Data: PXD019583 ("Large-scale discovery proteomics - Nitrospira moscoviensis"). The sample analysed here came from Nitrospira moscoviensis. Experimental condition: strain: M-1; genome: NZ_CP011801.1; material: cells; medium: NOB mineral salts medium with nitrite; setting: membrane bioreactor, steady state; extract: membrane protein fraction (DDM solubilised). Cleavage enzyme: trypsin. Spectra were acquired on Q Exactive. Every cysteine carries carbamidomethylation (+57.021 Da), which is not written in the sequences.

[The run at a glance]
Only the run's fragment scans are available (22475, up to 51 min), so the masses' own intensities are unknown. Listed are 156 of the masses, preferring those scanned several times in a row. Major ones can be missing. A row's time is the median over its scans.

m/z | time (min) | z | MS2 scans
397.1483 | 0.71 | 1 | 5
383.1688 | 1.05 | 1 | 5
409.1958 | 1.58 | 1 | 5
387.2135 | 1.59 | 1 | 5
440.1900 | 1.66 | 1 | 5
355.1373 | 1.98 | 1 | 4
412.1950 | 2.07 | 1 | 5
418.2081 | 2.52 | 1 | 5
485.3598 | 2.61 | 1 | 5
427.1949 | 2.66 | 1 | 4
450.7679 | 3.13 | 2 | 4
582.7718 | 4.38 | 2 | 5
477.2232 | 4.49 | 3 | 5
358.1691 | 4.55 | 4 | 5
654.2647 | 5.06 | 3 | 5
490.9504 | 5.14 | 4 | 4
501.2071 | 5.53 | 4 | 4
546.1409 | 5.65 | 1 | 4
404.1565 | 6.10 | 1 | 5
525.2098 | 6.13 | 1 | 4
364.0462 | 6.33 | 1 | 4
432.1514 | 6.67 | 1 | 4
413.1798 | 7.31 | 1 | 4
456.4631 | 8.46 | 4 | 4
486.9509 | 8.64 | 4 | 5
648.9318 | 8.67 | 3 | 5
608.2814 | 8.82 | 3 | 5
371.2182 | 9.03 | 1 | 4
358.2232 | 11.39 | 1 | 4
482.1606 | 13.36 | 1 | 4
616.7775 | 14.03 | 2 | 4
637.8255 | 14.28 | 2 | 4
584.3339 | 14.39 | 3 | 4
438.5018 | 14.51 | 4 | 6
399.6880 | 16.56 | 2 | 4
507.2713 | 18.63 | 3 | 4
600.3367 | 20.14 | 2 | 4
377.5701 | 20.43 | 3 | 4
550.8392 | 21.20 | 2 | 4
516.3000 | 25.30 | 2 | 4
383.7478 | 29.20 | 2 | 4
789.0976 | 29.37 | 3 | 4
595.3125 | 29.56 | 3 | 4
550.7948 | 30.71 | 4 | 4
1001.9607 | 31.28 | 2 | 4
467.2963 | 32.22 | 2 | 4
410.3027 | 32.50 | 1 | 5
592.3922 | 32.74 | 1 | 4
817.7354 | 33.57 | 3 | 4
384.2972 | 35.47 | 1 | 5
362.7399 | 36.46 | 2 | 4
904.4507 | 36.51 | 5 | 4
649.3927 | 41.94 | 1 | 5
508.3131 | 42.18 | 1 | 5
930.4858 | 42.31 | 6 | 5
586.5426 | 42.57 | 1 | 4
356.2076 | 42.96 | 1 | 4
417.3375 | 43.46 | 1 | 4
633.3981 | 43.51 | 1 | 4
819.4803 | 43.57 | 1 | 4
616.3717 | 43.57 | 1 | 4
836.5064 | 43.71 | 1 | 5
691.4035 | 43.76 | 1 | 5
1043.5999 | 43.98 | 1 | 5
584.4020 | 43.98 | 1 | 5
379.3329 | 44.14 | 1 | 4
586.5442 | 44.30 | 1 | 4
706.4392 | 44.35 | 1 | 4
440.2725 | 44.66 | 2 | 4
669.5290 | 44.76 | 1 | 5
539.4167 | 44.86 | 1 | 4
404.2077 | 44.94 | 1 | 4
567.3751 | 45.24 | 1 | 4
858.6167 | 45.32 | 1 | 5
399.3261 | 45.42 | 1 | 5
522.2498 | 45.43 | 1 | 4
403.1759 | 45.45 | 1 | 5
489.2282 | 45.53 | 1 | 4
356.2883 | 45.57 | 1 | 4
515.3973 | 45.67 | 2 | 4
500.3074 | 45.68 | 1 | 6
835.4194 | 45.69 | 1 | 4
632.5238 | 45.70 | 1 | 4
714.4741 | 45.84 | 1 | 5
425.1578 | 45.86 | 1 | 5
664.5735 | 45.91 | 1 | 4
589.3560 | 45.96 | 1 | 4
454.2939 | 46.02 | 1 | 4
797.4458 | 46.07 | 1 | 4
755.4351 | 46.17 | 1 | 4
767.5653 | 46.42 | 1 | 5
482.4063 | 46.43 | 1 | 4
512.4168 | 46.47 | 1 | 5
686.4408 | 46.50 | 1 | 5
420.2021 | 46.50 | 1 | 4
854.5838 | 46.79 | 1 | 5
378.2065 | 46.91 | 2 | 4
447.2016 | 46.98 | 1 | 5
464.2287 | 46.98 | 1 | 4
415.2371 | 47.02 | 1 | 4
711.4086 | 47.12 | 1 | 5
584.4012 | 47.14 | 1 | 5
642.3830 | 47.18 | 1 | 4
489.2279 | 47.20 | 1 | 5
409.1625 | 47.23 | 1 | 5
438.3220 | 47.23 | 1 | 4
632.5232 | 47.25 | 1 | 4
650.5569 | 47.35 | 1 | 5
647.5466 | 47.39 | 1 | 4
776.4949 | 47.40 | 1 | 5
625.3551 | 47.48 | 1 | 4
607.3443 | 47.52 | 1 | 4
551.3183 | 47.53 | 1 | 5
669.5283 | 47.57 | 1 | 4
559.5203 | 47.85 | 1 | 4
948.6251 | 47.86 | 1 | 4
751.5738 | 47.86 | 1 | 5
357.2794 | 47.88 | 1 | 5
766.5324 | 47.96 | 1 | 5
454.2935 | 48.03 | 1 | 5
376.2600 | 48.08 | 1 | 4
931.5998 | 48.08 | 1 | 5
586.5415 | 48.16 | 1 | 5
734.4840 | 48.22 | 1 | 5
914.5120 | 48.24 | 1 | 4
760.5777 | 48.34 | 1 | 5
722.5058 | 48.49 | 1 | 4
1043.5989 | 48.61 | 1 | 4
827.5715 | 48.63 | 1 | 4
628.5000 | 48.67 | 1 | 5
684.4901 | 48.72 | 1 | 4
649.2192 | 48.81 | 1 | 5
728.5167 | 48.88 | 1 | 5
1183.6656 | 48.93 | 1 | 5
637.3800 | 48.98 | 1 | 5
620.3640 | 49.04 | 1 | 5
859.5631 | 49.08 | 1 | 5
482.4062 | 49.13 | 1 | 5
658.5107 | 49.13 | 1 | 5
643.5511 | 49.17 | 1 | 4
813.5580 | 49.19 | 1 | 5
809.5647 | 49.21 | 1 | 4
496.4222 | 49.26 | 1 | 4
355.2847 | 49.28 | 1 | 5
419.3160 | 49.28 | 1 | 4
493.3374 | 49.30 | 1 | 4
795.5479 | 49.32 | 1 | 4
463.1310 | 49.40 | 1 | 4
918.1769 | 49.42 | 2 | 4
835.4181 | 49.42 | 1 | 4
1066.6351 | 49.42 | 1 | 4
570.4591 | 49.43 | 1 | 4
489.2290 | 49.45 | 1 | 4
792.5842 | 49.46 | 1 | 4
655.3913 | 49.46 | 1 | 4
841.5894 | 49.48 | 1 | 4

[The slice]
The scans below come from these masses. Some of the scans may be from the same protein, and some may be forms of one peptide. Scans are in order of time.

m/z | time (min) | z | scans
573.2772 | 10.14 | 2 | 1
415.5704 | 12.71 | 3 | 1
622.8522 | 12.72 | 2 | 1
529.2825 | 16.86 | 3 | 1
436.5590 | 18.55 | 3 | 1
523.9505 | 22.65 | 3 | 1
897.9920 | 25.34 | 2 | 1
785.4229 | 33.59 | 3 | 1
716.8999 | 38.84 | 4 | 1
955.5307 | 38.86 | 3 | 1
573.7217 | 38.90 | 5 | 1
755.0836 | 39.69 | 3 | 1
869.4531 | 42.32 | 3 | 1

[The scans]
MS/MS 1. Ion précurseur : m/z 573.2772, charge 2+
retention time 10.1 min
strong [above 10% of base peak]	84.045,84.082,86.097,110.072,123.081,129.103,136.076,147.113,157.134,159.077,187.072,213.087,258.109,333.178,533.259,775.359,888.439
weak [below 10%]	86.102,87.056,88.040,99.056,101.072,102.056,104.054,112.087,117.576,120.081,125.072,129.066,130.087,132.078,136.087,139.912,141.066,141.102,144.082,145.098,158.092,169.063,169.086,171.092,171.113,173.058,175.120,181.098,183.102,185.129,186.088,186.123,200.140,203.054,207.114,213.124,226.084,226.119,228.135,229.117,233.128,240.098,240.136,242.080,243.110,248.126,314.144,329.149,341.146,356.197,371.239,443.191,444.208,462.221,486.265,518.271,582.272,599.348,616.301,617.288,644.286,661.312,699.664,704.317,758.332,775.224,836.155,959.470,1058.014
Assignments: 147.113 is y1 +K; 333.178 is y3 +GE; 462.221 is y4 +E; 533.259 is y5 +A; 661.312 is y6 +Q; 775.359 is y7 +N; 888.439 is y8 +I; 959.470 is y9 +A; 187.072 is b2 +DA; 258.109 is b3 +A; 129.103 is y1-H2O; 130.087 is y1-NH3; 444.208 is y4-H2O; 644.286 is y6-NH3; 758.332 is y7-NH3; 169.063 is b2-H2O; 240.098 is b3-H2O; 88.040 is a1; 159.077 is a2; 157.134 is internal AI-CO; 185.129 is internal AI; 200.140 is internal IN-CO; 228.135 is internal IN; 243.110 is internal NQ; 314.144 is internal NQA; 356.197 is internal INQ; 443.191 is internal NQAE; 84.045 is imm. E-H2O; 84.082 is imm. K-NH3; 86.097 is imm. L/I; 87.056 is imm. N; 101.072 is imm. Q; 102.056 is imm. E
Best hit: DAAINQAEGEK [0.99]
Protein: Stomatin-like protein 2 (Stoml, A0A0K2GK56)

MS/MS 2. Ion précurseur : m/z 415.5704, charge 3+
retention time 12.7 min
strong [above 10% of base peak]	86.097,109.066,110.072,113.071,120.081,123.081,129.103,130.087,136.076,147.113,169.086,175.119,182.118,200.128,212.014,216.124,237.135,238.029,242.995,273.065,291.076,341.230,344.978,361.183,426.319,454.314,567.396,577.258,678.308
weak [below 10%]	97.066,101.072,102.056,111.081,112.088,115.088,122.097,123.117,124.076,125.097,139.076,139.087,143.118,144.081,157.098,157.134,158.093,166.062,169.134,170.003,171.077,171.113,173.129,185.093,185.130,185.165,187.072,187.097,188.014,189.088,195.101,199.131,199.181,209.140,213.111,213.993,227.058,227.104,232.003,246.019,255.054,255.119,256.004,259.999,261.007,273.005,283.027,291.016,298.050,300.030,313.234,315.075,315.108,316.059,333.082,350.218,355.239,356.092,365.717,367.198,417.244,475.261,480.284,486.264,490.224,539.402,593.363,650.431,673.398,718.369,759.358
Assignments: 175.119 is y1 +R; 361.183 is y3 +GE; 490.224 is y4 +E; 577.258 is y5 +S; 678.308 is y6 +T; 341.230 is b3 +RAL; 454.314 is b4 +I; 567.396 is b5 +L; 158.093 is y1-NH3; 650.431 is b6-H2O; 313.234 is a3; 426.319 is a4; 539.402 is a5; 86.097 is imm. L/I; 102.056 is imm. E; 112.088 is imm. R-NH3
Best hit: RALILTSEGER [0.99]
Protein: Stomatin-like protein 2 (Stoml, A0A0K2GK56)

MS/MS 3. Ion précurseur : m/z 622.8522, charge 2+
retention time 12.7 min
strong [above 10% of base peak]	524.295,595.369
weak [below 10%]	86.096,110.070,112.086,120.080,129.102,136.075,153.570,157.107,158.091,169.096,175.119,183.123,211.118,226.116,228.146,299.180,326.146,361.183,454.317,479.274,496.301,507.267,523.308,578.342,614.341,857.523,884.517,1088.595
The same neutral mass as scan 2, in a different charge state and at about the same time. Recurring here: scan 2's b4, y1 and y3.
Assignments: 175.119 is y1 +R; 361.183 is y3 +GE; 1088.595 is y10; 228.146 is b2 +RA; 454.317 is b4 +LI; 884.517 is b8; 157.107 is y1-H2O; 158.091 is y1-NH3; 211.118 is b2-NH3; 614.341 is precursor-NH3++; 86.096 is imm. L/I; 112.086 is imm. R-NH3
Best hit: RALILTSEGER [0.90]
Protein: Stomatin-like protein 2 (Stoml, A0A0K2GK56)

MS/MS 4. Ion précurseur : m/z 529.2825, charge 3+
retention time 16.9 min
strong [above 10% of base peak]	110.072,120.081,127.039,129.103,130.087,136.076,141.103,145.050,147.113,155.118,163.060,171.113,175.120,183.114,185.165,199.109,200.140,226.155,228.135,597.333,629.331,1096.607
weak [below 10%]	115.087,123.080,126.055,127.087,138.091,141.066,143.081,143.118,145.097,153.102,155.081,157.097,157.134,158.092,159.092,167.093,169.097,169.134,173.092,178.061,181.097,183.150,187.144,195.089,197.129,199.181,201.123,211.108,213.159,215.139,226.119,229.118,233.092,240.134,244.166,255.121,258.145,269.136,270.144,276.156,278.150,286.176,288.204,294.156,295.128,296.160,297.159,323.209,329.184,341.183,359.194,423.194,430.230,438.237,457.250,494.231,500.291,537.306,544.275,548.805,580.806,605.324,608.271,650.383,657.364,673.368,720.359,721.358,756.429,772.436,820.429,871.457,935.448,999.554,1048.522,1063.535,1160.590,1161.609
Assignments: 147.113 is y1 +K; 276.156 is y2 +E; 423.194 is y3 +M(ox); 494.231 is y4 +A; 608.271 is y5 +N; 721.358 is y6 +L; 820.429 is y7 +V; 935.448 is y8 +D; 1063.535 is y9 +K; 1160.590 is y10 +P; 580.806 is y10++; 629.331 is y11++ +P; 228.135 is b2 +NI; 329.184 is b3 +T; 720.359 is b13++; 129.103 is y1-H2O; 130.087 is y1-NH3; 258.145 is y2-H2O; 359.194 is y3-CH4SO; 430.230 is y4-CH4SO; 544.275 is y5-CH4SO; 756.429 is y7-CH4SO; 871.457 is y8-CH4SO; 999.554 is y9-CH4SO; 1096.607 is y10-CH4SO; 548.805 is y10-CH4SO++; 597.333 is y11-CH4SO++; 211.108 is b2-NH3; 200.140 is a2; 278.150 is internal TPP-H2O; 296.160 is internal TPP; 323.209 is internal PPK; 341.183 is internal PKD; 438.237 is internal PPKD; 537.306 is internal PPKDV
Best hit: NITPPKDVLNAM(ox)EK [0.99]
Protein: Stomatin-like protein 2 (Stoml, A0A0K2GK56)

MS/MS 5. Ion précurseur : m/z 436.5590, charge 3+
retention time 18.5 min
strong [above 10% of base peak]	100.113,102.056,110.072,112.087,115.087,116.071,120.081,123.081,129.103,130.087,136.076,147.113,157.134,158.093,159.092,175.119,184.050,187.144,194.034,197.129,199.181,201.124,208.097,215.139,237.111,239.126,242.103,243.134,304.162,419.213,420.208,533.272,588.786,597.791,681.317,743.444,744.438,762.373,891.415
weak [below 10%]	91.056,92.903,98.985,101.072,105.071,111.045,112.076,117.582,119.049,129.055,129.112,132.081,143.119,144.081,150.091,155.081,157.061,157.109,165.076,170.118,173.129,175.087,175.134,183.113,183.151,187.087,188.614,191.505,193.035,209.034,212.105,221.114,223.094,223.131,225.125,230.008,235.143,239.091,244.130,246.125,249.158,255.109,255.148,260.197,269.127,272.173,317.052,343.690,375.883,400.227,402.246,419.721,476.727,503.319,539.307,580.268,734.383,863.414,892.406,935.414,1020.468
Assignments: 175.119 is y1 +R; 304.162 is y2 +E; 580.268 is y4 +FE; 681.317 is y5 +T; 419.213 is y6++ +R; 476.727 is y7++ +D; 533.272 is y8++ +L; 597.791 is y9++ +E; 243.134 is b2 +IE; 157.109 is y1-H2O; 158.093 is y1-NH3; 208.097 is y3-H2O++; 935.414 is y7-NH3; 588.786 is y9-H2O++; 225.125 is b2-H2O; 215.139 is a2; 102.056 is imm. E; 112.087 is imm. R-NH3; 120.081 is imm. F; 129.112 is imm. R
Best hit: IELDRTFEER [0.99]
Protein: Stomatin-like protein 2 (Stoml, A0A0K2GK56)

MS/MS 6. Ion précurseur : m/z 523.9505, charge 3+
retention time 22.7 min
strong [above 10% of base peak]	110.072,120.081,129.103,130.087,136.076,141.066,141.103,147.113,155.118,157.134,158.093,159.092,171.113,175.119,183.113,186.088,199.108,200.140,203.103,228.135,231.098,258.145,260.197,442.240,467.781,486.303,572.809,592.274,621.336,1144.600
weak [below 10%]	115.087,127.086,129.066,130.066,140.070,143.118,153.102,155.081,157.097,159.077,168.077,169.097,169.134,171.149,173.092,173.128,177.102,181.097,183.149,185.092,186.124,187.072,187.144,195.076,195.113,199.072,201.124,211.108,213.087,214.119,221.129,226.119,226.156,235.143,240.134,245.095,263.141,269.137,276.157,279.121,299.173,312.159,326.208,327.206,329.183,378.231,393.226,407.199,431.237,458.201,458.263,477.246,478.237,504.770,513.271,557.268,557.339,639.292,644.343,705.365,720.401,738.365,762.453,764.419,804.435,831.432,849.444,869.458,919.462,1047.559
Against scan 4, this peptide measures about 16.00 Da lighter. The peaks in common include that scan's b2, b3, y1 and y2. Shifted by that mass: that scan's y3 to 407.199, y4 to 478.237, y5 to 592.274, y6 to 705.365, y7 to 804.435.
Assignments: 147.113 is y1 +K; 276.157 is y2 +E; 407.199 is y3 +M; 478.237 is y4 +A; 592.274 is y5 +N; 705.365 is y6 +L; 804.435 is y7 +V; 919.462 is y8 +D; 1047.559 is y9 +K; 1144.600 is y10 +P; 572.809 is y10++; 621.336 is y11++ +P; 228.135 is b2 +NI; 329.183 is b3 +T; 129.103 is y1-H2O; 130.087 is y1-NH3; 258.145 is y2-H2O; 211.108 is b2-NH3; 312.159 is b3-NH3; 200.140 is a2; 299.173 is internal LNA; 327.206 is internal VLN
Best hit: NITPPKDVLNAMEK [0.99]
Protein: Stomatin-like protein 2 (Stoml, A0A0K2GK56)

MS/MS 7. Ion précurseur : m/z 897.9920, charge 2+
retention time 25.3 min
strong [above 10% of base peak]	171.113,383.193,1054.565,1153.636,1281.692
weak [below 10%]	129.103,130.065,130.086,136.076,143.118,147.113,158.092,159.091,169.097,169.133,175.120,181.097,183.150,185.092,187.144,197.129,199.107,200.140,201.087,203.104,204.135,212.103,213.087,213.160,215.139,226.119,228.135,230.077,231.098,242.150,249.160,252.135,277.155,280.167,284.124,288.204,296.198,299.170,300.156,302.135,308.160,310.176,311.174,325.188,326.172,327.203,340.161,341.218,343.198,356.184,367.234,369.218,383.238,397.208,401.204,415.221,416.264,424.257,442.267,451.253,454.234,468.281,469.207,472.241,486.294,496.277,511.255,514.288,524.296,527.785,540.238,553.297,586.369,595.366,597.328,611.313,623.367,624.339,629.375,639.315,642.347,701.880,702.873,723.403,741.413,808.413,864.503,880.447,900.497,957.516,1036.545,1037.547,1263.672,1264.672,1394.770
Assignments: 175.120 is y1 +R; 288.204 is y2 +L; 416.264 is y3 +Q; 586.369 is y5 +AV; 900.497 is y8 +GQE; 957.516 is y9 +G; 1054.565 is y10 +P; 527.785 is y10++; 1153.636 is y11 +V; 1281.692 is y12 +Q; 1394.770 is y13 +I; 171.113 is b2 +VA; 300.156 is b3 +E; 401.204 is b4 +T; 514.288 is b5 +I; 642.347 is b6 +Q; 741.413 is b7 +V; 158.092 is y1-NH3; 1037.547 is y10-NH3; 1264.672 is y12-NH3; 383.193 is b4-H2O; 496.277 is b5-H2O; 624.339 is b6-H2O; 723.403 is b7-H2O; 143.118 is a2; 486.294 is a5; 169.133 is internal VP-CO; 187.144 is internal TI-CO; 197.129 is internal VP; 200.140 is internal QV-CO; 201.087 is internal AE; 203.104 is internal ET-CO; 212.103 is internal PGG; 213.087 is internal ET-H2O; 215.139 is internal TI; 228.135 is internal QV; 231.098 is internal ET; 242.150 is internal IQ; 284.124 is internal AET-H2O; 299.170 is internal AVQ; 302.135 is internal AET; 311.174 is internal VPGG; 325.188 is internal QVP; 340.161 is internal PGGQ; 341.218 is internal IQV; 343.198 is internal TIQ; 415.221 is internal AETI; 442.267 is internal TIQV; 469.207 is internal PGGQE; 472.241 is internal ETIQ
Best hit: VAETIQVPGGQEAVQLR [0.99]
Protein: Stomatin-like protein 2 (Stoml, A0A0K2GK56)

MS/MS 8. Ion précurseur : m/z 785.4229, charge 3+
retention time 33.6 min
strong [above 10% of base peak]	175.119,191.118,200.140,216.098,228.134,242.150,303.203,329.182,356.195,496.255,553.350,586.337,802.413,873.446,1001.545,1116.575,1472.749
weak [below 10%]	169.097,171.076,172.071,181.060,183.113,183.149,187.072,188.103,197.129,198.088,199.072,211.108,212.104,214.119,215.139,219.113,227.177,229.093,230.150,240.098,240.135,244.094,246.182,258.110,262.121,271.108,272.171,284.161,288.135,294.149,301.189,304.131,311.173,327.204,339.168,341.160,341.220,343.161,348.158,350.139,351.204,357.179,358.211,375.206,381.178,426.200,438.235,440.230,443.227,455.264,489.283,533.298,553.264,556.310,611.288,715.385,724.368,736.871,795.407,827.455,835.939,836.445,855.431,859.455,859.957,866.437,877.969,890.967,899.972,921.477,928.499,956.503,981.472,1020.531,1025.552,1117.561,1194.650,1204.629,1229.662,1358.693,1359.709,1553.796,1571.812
Assignments: 246.182 is y2 +VK; 303.203 is y3 +G; 489.283 is y4 +W; 586.337 is y5 +P; 715.385 is y6 +E; 802.413 is y7 +S; 873.446 is y8 +A; 1001.545 is y9 +K; 1116.575 is y10 +D; 1229.662 is y11 +L; 1358.693 is y12 +E; 1472.749 is y13 +N; 736.871 is y13++; 1571.812 is y14 +V; 835.939 is y15++ +V; 899.972 is y16++ +Q; 956.503 is y17++ +I; 216.098 is b2 +TN; 329.182 is b3 +I; 443.227 is b4 +N; 556.310 is b5 +I; 855.431 is y8-H2O; 1553.796 is y14-H2O; 890.967 is y16-H2O++; 198.088 is b2-H2O; 199.072 is b2-NH3; 311.173 is b3-H2O; 426.200 is b4-NH3; 188.103 is a2; 301.189 is a3; 200.140 is internal KA; 214.119 is internal VN; 228.134 is internal NI; 242.150 is internal IQ; 244.094 is internal NE; 327.204 is internal QVV; 339.168 is internal NEL-H2O; 341.160 is internal PWG; 341.220 is internal INI; 343.161 is internal VNE; 356.195 is internal NIQ; 357.179 is internal NEL; 440.230 is internal PWGV; 455.264 is internal NINI; 836.445 is y15++ 13C
Best hit: TNINIQVVNELDKASEPWGVK [0.99]
Protein: Stomatin-like protein 2 (Stoml, A0A0K2GK56)

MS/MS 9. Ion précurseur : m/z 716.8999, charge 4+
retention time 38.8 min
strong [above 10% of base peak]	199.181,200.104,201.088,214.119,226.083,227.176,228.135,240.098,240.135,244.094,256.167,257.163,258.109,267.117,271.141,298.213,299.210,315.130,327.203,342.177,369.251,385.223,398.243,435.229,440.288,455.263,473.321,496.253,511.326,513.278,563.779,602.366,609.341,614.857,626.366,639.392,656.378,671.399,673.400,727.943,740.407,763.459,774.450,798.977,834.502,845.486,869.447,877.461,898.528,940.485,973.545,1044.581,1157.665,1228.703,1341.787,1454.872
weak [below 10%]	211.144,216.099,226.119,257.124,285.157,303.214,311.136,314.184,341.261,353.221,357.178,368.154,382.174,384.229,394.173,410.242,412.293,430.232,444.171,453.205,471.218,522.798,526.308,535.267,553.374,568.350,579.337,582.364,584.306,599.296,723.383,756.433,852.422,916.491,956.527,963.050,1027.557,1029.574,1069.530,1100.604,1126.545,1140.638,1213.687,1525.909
Assignments: 303.214 is y2 +RK; 473.321 is y4 +GL; 602.366 is y5 +E; 673.400 is y6 +A; 774.450 is y7 +T; 845.486 is y8 +A; 973.545 is y9 +Q; 1044.581 is y10 +A; 522.798 is y10++; 1157.665 is y11 +I; 579.337 is y11++; 1228.703 is y12 +A; 614.857 is y12++; 410.242 is y12+++; 1341.787 is y13 +L; 671.399 is y13++; 1454.872 is y14 +I; 727.943 is y14++; 1525.909 is y15 +A; 763.459 is y15++; 798.977 is y16++ +A; 834.502 is y17++ +A; 898.528 is y19++ +GA; 963.050 is y20++ +E; 257.163 is b2 +KQ; 385.223 is b3 +Q; 513.278 is b4 +Q; 626.366 is b5 +I; 740.407 is b6 +N; 869.447 is b7 +E; 435.229 is b7++; 940.485 is b8 +A; 1069.530 is b9 +E; 535.267 is b9++; 1126.545 is b10 +G; 563.779 is b10++; 599.296 is b11++ +A; 656.378 is y6-NH3; 756.433 is y7-H2O; 956.527 is y9-NH3; 1027.557 is y10-NH3; 1140.638 is y11-NH3; 240.135 is b2-NH3; 496.253 is b4-NH3; 609.341 is b5-NH3; 723.383 is b6-NH3; 852.422 is b7-NH3; 199.181 is internal IL-CO; 200.104 is internal AQ; 201.088 is internal EA; 214.119 is internal AAA; 216.099 is internal NE-CO; 226.083 is internal NE-H2O; 227.176 is internal IL; 228.135 is internal IN; 240.098 is internal AEG-H2O; 244.094 is internal NE; 256.167 is internal AAI; 257.124 is internal QQ; 258.109 is internal AEG; 271.141 is internal AQA; 285.157 is internal AAAA; 298.213 is internal AIL; 315.130 is internal NEA; 327.203 is internal AAAI; 357.178 is internal INE; 369.251 is internal AAIL; 444.171 is internal NEAE
Best hit: KQQQINEAEGAAAAILAIAQATAEGLRK [0.99]
Protein: Stomatin-like protein 2 (Stoml, A0A0K2GK56)

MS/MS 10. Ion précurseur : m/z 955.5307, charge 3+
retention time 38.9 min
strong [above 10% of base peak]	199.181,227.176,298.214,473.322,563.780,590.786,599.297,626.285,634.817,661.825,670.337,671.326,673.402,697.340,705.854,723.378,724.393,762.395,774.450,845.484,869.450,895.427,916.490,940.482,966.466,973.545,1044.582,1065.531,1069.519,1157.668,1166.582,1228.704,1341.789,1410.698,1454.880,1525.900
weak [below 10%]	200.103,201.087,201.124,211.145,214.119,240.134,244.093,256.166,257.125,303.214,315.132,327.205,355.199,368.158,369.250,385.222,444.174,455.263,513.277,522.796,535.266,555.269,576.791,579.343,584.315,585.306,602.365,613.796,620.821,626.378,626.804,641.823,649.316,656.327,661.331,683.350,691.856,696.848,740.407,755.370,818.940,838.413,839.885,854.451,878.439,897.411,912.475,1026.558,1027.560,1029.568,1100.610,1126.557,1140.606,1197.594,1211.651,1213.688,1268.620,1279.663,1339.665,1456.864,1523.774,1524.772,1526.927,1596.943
The same neutral mass as scan 9, in a different charge state and at about the same time. Shared peaks include scan 9's y10, y10++, y11, y11++, y12, y13, y14 and y15.
Assignments: 303.214 is y2 +RK; 473.322 is y4 +GL; 602.365 is y5 +E; 673.402 is y6 +A; 774.450 is y7 +T; 845.484 is y8 +A; 973.545 is y9 +Q; 1044.582 is y10 +A; 522.796 is y10++; 1157.668 is y11 +I; 579.343 is y11++; 1228.704 is y12 +A; 1341.789 is y13 +L; 1454.880 is y14 +I; 1525.900 is y15 +A; 1596.943 is y16 +A; 385.222 is b3 +KQQ; 513.277 is b4 +Q; 740.407 is b6 +IN; 869.450 is b7 +E; 940.482 is b8 +A; 1069.519 is b9 +E; 535.266 is b9++; 1126.557 is b10 +G; 563.780 is b10++; 1197.594 is b11 +A; 599.297 is b11++; 1268.620 is b12 +A; 634.817 is b12++; 1339.665 is b13 +A; 670.337 is b13++; 1410.698 is b14 +A; 705.854 is b14++; 1523.774 is b15 +I; 762.395 is b15++; 818.940 is b16++ +L; 854.451 is b17++ +A; 1027.560 is y10-NH3; 240.134 is b2-NH3; 723.378 is b6-NH3; 555.269 is b10-NH3++; 590.786 is b11-NH3++; 661.331 is b13-H2O++; 661.825 is b13-NH3++; 696.848 is b14-H2O++; 697.340 is b14-NH3++; 199.181 is internal IL-CO; 200.103 is internal AQ; 201.087 is internal EA; 214.119 is internal AAA; 227.176 is internal IL; 244.093 is internal NE; 256.166 is internal AAI; 257.125 is internal QQ; 298.214 is internal AIL; 315.132 is internal NEA; 327.205 is internal AAAI; 369.250 is internal AAIL; 444.174 is internal NEAE; 1524.772 is b15 13C
Best hit: KQQQINEAEGAAAAILAIAQATAEGLRK [0.99]
Protein: Stomatin-like protein 2 (Stoml, A0A0K2GK56)

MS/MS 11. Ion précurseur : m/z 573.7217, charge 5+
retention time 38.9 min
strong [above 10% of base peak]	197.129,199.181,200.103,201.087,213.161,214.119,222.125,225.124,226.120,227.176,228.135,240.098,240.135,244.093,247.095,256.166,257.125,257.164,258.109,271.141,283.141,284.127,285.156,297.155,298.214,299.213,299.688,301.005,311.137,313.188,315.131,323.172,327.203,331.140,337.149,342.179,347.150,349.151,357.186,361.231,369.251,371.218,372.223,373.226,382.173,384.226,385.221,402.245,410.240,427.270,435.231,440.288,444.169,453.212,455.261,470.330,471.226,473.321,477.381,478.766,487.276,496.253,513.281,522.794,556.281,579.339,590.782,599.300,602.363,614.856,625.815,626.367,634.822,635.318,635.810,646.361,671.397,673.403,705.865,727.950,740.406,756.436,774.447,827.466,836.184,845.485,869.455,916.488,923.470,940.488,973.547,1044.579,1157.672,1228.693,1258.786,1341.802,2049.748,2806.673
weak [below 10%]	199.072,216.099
The same neutral mass as scan 9, in a different charge state and at about the same time. Recurring here: that scan's y11, y11++, y12, y12++, y12+++, y13, y13++ and y14++.
Assignments: 473.321 is y4; 602.363 is y5 +E; 673.403 is y6 +A; 774.447 is y7 +T; 845.485 is y8 +A; 973.547 is y9 +Q; 487.276 is y9++; 1044.579 is y10 +A; 522.794 is y10++; 1157.672 is y11 +I; 579.339 is y11++; 1228.693 is y12 +A; 614.856 is y12++; 410.240 is y12+++; 1341.802 is y13 +L; 671.397 is y13++; 727.950 is y14++ +I; 827.466 is y25+++; 257.164 is b2 +KQ; 385.221 is b3 +Q; 513.281 is b4 +Q; 626.367 is b5 +I; 740.406 is b6 +N; 869.455 is b7 +E; 435.231 is b7++; 940.488 is b8 +A; 599.300 is b11++ +EGA; 634.822 is b12++ +A; 705.865 is b14++ +AA; 756.436 is y7-H2O; 478.766 is y9-NH3++; 240.135 is b2-NH3; 496.253 is b4-NH3; 923.470 is b8-NH3; 590.782 is b11-NH3++; 625.815 is b12-H2O++; 199.181 is internal IL-CO; 200.103 is internal AQ; 201.087 is internal EA; 214.119 is internal AAA; 216.099 is internal NE-CO; 227.176 is internal IL; 228.135 is internal IN; 240.098 is internal AEG-H2O; 244.093 is internal NE; 256.166 is internal AAI; 257.125 is internal QQ; 258.109 is internal AEG; 271.141 is internal AQA; 285.156 is internal AAAA; 298.214 is internal AIL; 313.188 is internal IAQ; 315.131 is internal NEA; 327.203 is internal AAAI; 369.251 is internal AAIL; 384.226 is internal AIAQ; 635.318 is b12++ 13C
Best hit: KQQQINEAEGAAAAILAIAQATAEGLRK [0.99]
Protein: Stomatin-like protein 2 (Stoml, A0A0K2GK56)

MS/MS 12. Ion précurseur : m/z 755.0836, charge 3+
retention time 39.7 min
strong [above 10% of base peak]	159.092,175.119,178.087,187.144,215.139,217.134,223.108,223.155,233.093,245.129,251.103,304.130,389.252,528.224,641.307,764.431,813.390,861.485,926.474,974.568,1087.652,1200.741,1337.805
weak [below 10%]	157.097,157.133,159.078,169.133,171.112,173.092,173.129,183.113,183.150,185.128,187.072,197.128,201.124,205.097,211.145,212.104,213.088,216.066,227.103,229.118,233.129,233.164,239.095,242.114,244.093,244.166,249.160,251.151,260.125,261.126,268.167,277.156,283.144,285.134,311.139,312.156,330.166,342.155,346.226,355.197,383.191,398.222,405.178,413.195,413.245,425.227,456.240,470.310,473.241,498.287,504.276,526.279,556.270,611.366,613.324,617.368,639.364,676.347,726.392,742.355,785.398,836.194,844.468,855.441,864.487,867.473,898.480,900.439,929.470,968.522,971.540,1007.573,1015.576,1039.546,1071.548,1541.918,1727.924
Assignments: 175.119 is y1 +R; 389.252 is y3 +TI; 504.276 is y4 +D; 617.368 is y5 +I; 764.431 is y6 +F; 861.485 is y7 +P; 974.568 is y8 +L; 1087.652 is y9 +L; 1200.741 is y10 +I; 1337.805 is y11 +H; 1727.924 is y15; 864.487 is y15++; 971.540 is y17++ +TL; 251.103 is b2 +YS; 844.468 is y7-NH3; 233.093 is b2-H2O; 304.130 is b3-H2O; 405.178 is b4-H2O; 223.108 is a2; 159.078 is internal SA; 173.092 is internal AT; 183.150 is internal LP-CO; 187.072 is internal DA; 187.144 is internal TL-CO; 197.128 is internal TL-H2O; 201.124 is internal LD-CO; 205.097 is internal GF; 211.145 is internal LP; 215.139 is internal TL; 217.134 is internal PF-CO; 223.155 is internal HI-CO; 229.118 is internal LD; 242.114 is internal SAT-H2O; 244.093 is internal DAG; 245.129 is internal PF; 251.151 is internal HI; 260.125 is internal SAT; 285.134 is internal FH; 312.156 is internal TLD-H2O; 330.166 is internal TLD; 342.155 is internal GFH; 398.222 is internal FHI; 413.195 is internal AGFH; 473.241 is internal PFID
Best hit: YSATLDAGFHILLPFIDTIR [0.90]
Protein: Stomatin-like protein 2 (Stoml, A0A0K2GK56)

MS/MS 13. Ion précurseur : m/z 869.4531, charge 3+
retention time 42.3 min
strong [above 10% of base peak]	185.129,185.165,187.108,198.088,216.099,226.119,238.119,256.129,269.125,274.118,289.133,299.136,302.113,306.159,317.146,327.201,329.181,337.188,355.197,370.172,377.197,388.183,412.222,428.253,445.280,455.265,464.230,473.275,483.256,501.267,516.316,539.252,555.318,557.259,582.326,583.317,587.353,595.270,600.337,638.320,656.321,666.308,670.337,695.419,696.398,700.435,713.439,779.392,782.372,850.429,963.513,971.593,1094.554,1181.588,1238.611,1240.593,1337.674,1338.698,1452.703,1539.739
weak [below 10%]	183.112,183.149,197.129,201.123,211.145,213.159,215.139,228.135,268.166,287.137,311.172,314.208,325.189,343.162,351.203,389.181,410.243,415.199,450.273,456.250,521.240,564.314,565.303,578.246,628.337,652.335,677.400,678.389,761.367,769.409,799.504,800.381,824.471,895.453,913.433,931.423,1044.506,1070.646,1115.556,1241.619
Assignments: 306.159 is y2 +MR; 377.197 is y3 +A; 464.230 is y4 +S; 595.270 is y5 +M; 666.308 is y6 +A; 779.392 is y7 +L; 850.429 is y8 +A; 963.513 is y9 +I; 1094.554 is y10 +M; 1181.588 is y11 +S; 1238.611 is y12 +G; 1337.674 is y13 +V; 1452.703 is y14 +D; 1539.739 is y15 +S; 287.137 is b3 +ATN; 388.183 is b4 +T; 501.267 is b5 +L; 600.337 is b6 +V; 289.133 is y2-NH3; 578.246 is y5-NH3; 269.125 is b3-H2O; 370.172 is b4-H2O; 483.256 is b5-H2O; 582.326 is b6-H2O; 696.398 is b7-NH3; 473.275 is a5; 183.149 is internal LP-CO; 185.129 is internal IA; 185.165 is internal LV-CO; 187.108 is internal SV; 197.129 is internal TL-H2O; 198.088 is internal TN-H2O; 211.145 is internal LP; 213.159 is internal LV; 215.139 is internal TL; 216.099 is internal TN; 238.119 is internal PAS-H2O; 256.129 is internal PAS; 299.136 is internal TNT-H2O; 311.172 is internal NTL-H2O; 314.208 is internal TLV; 317.146 is internal TNT; 329.181 is internal NTL; 355.197 is internal PASV; 428.253 is internal NTLV; 557.259 is internal PASVSD
Best hit: ATNTLVLPASVSDVGSMIALAMSAMR [0.99]
Protein: Stomatin-like protein 2 (Stoml, A0A0K2GK56)

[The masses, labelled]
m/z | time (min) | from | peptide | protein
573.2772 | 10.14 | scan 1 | DAAINQAEGEK | Stoml
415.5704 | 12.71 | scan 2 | RALILTSEGER | Stoml
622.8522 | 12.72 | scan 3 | RALILTSEGER | Stoml
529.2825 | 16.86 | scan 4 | NITPPKDVLNAM(ox)EK | Stoml
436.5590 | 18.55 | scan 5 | IELDRTFEER | Stoml
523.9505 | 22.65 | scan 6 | NITPPKDVLNAMEK | Stoml
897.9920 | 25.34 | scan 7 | VAETIQVPGGQEAVQLR | Stoml
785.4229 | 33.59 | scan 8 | TNINIQVVNELDKASEPWGVK | Stoml
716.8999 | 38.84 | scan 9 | KQQQINEAEGAAAAILAIAQATAEGLRK | Stoml
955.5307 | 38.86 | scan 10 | KQQQINEAEGAAAAILAIAQATAEGLRK | Stoml
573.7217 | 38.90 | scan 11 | KQQQINEAEGAAAAILAIAQATAEGLRK | Stoml
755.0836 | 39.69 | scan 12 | YSATLDAGFHILLPFIDTIR | Stoml
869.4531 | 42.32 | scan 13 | ATNTLVLPASVSDVGSMIALAMSAMR | Stoml

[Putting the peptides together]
- Scans 1, 2, 3, 4, 5, 6, 7, 8, 9, 10, 11, 12 and 13: 9 peptides of Stomatin-like protein 2 (Stoml, A0A0K2GK56). These scans cover residues 40-59, 126-156, 164-177, 186-207, 218-262 and 277-302 of its 312 residues.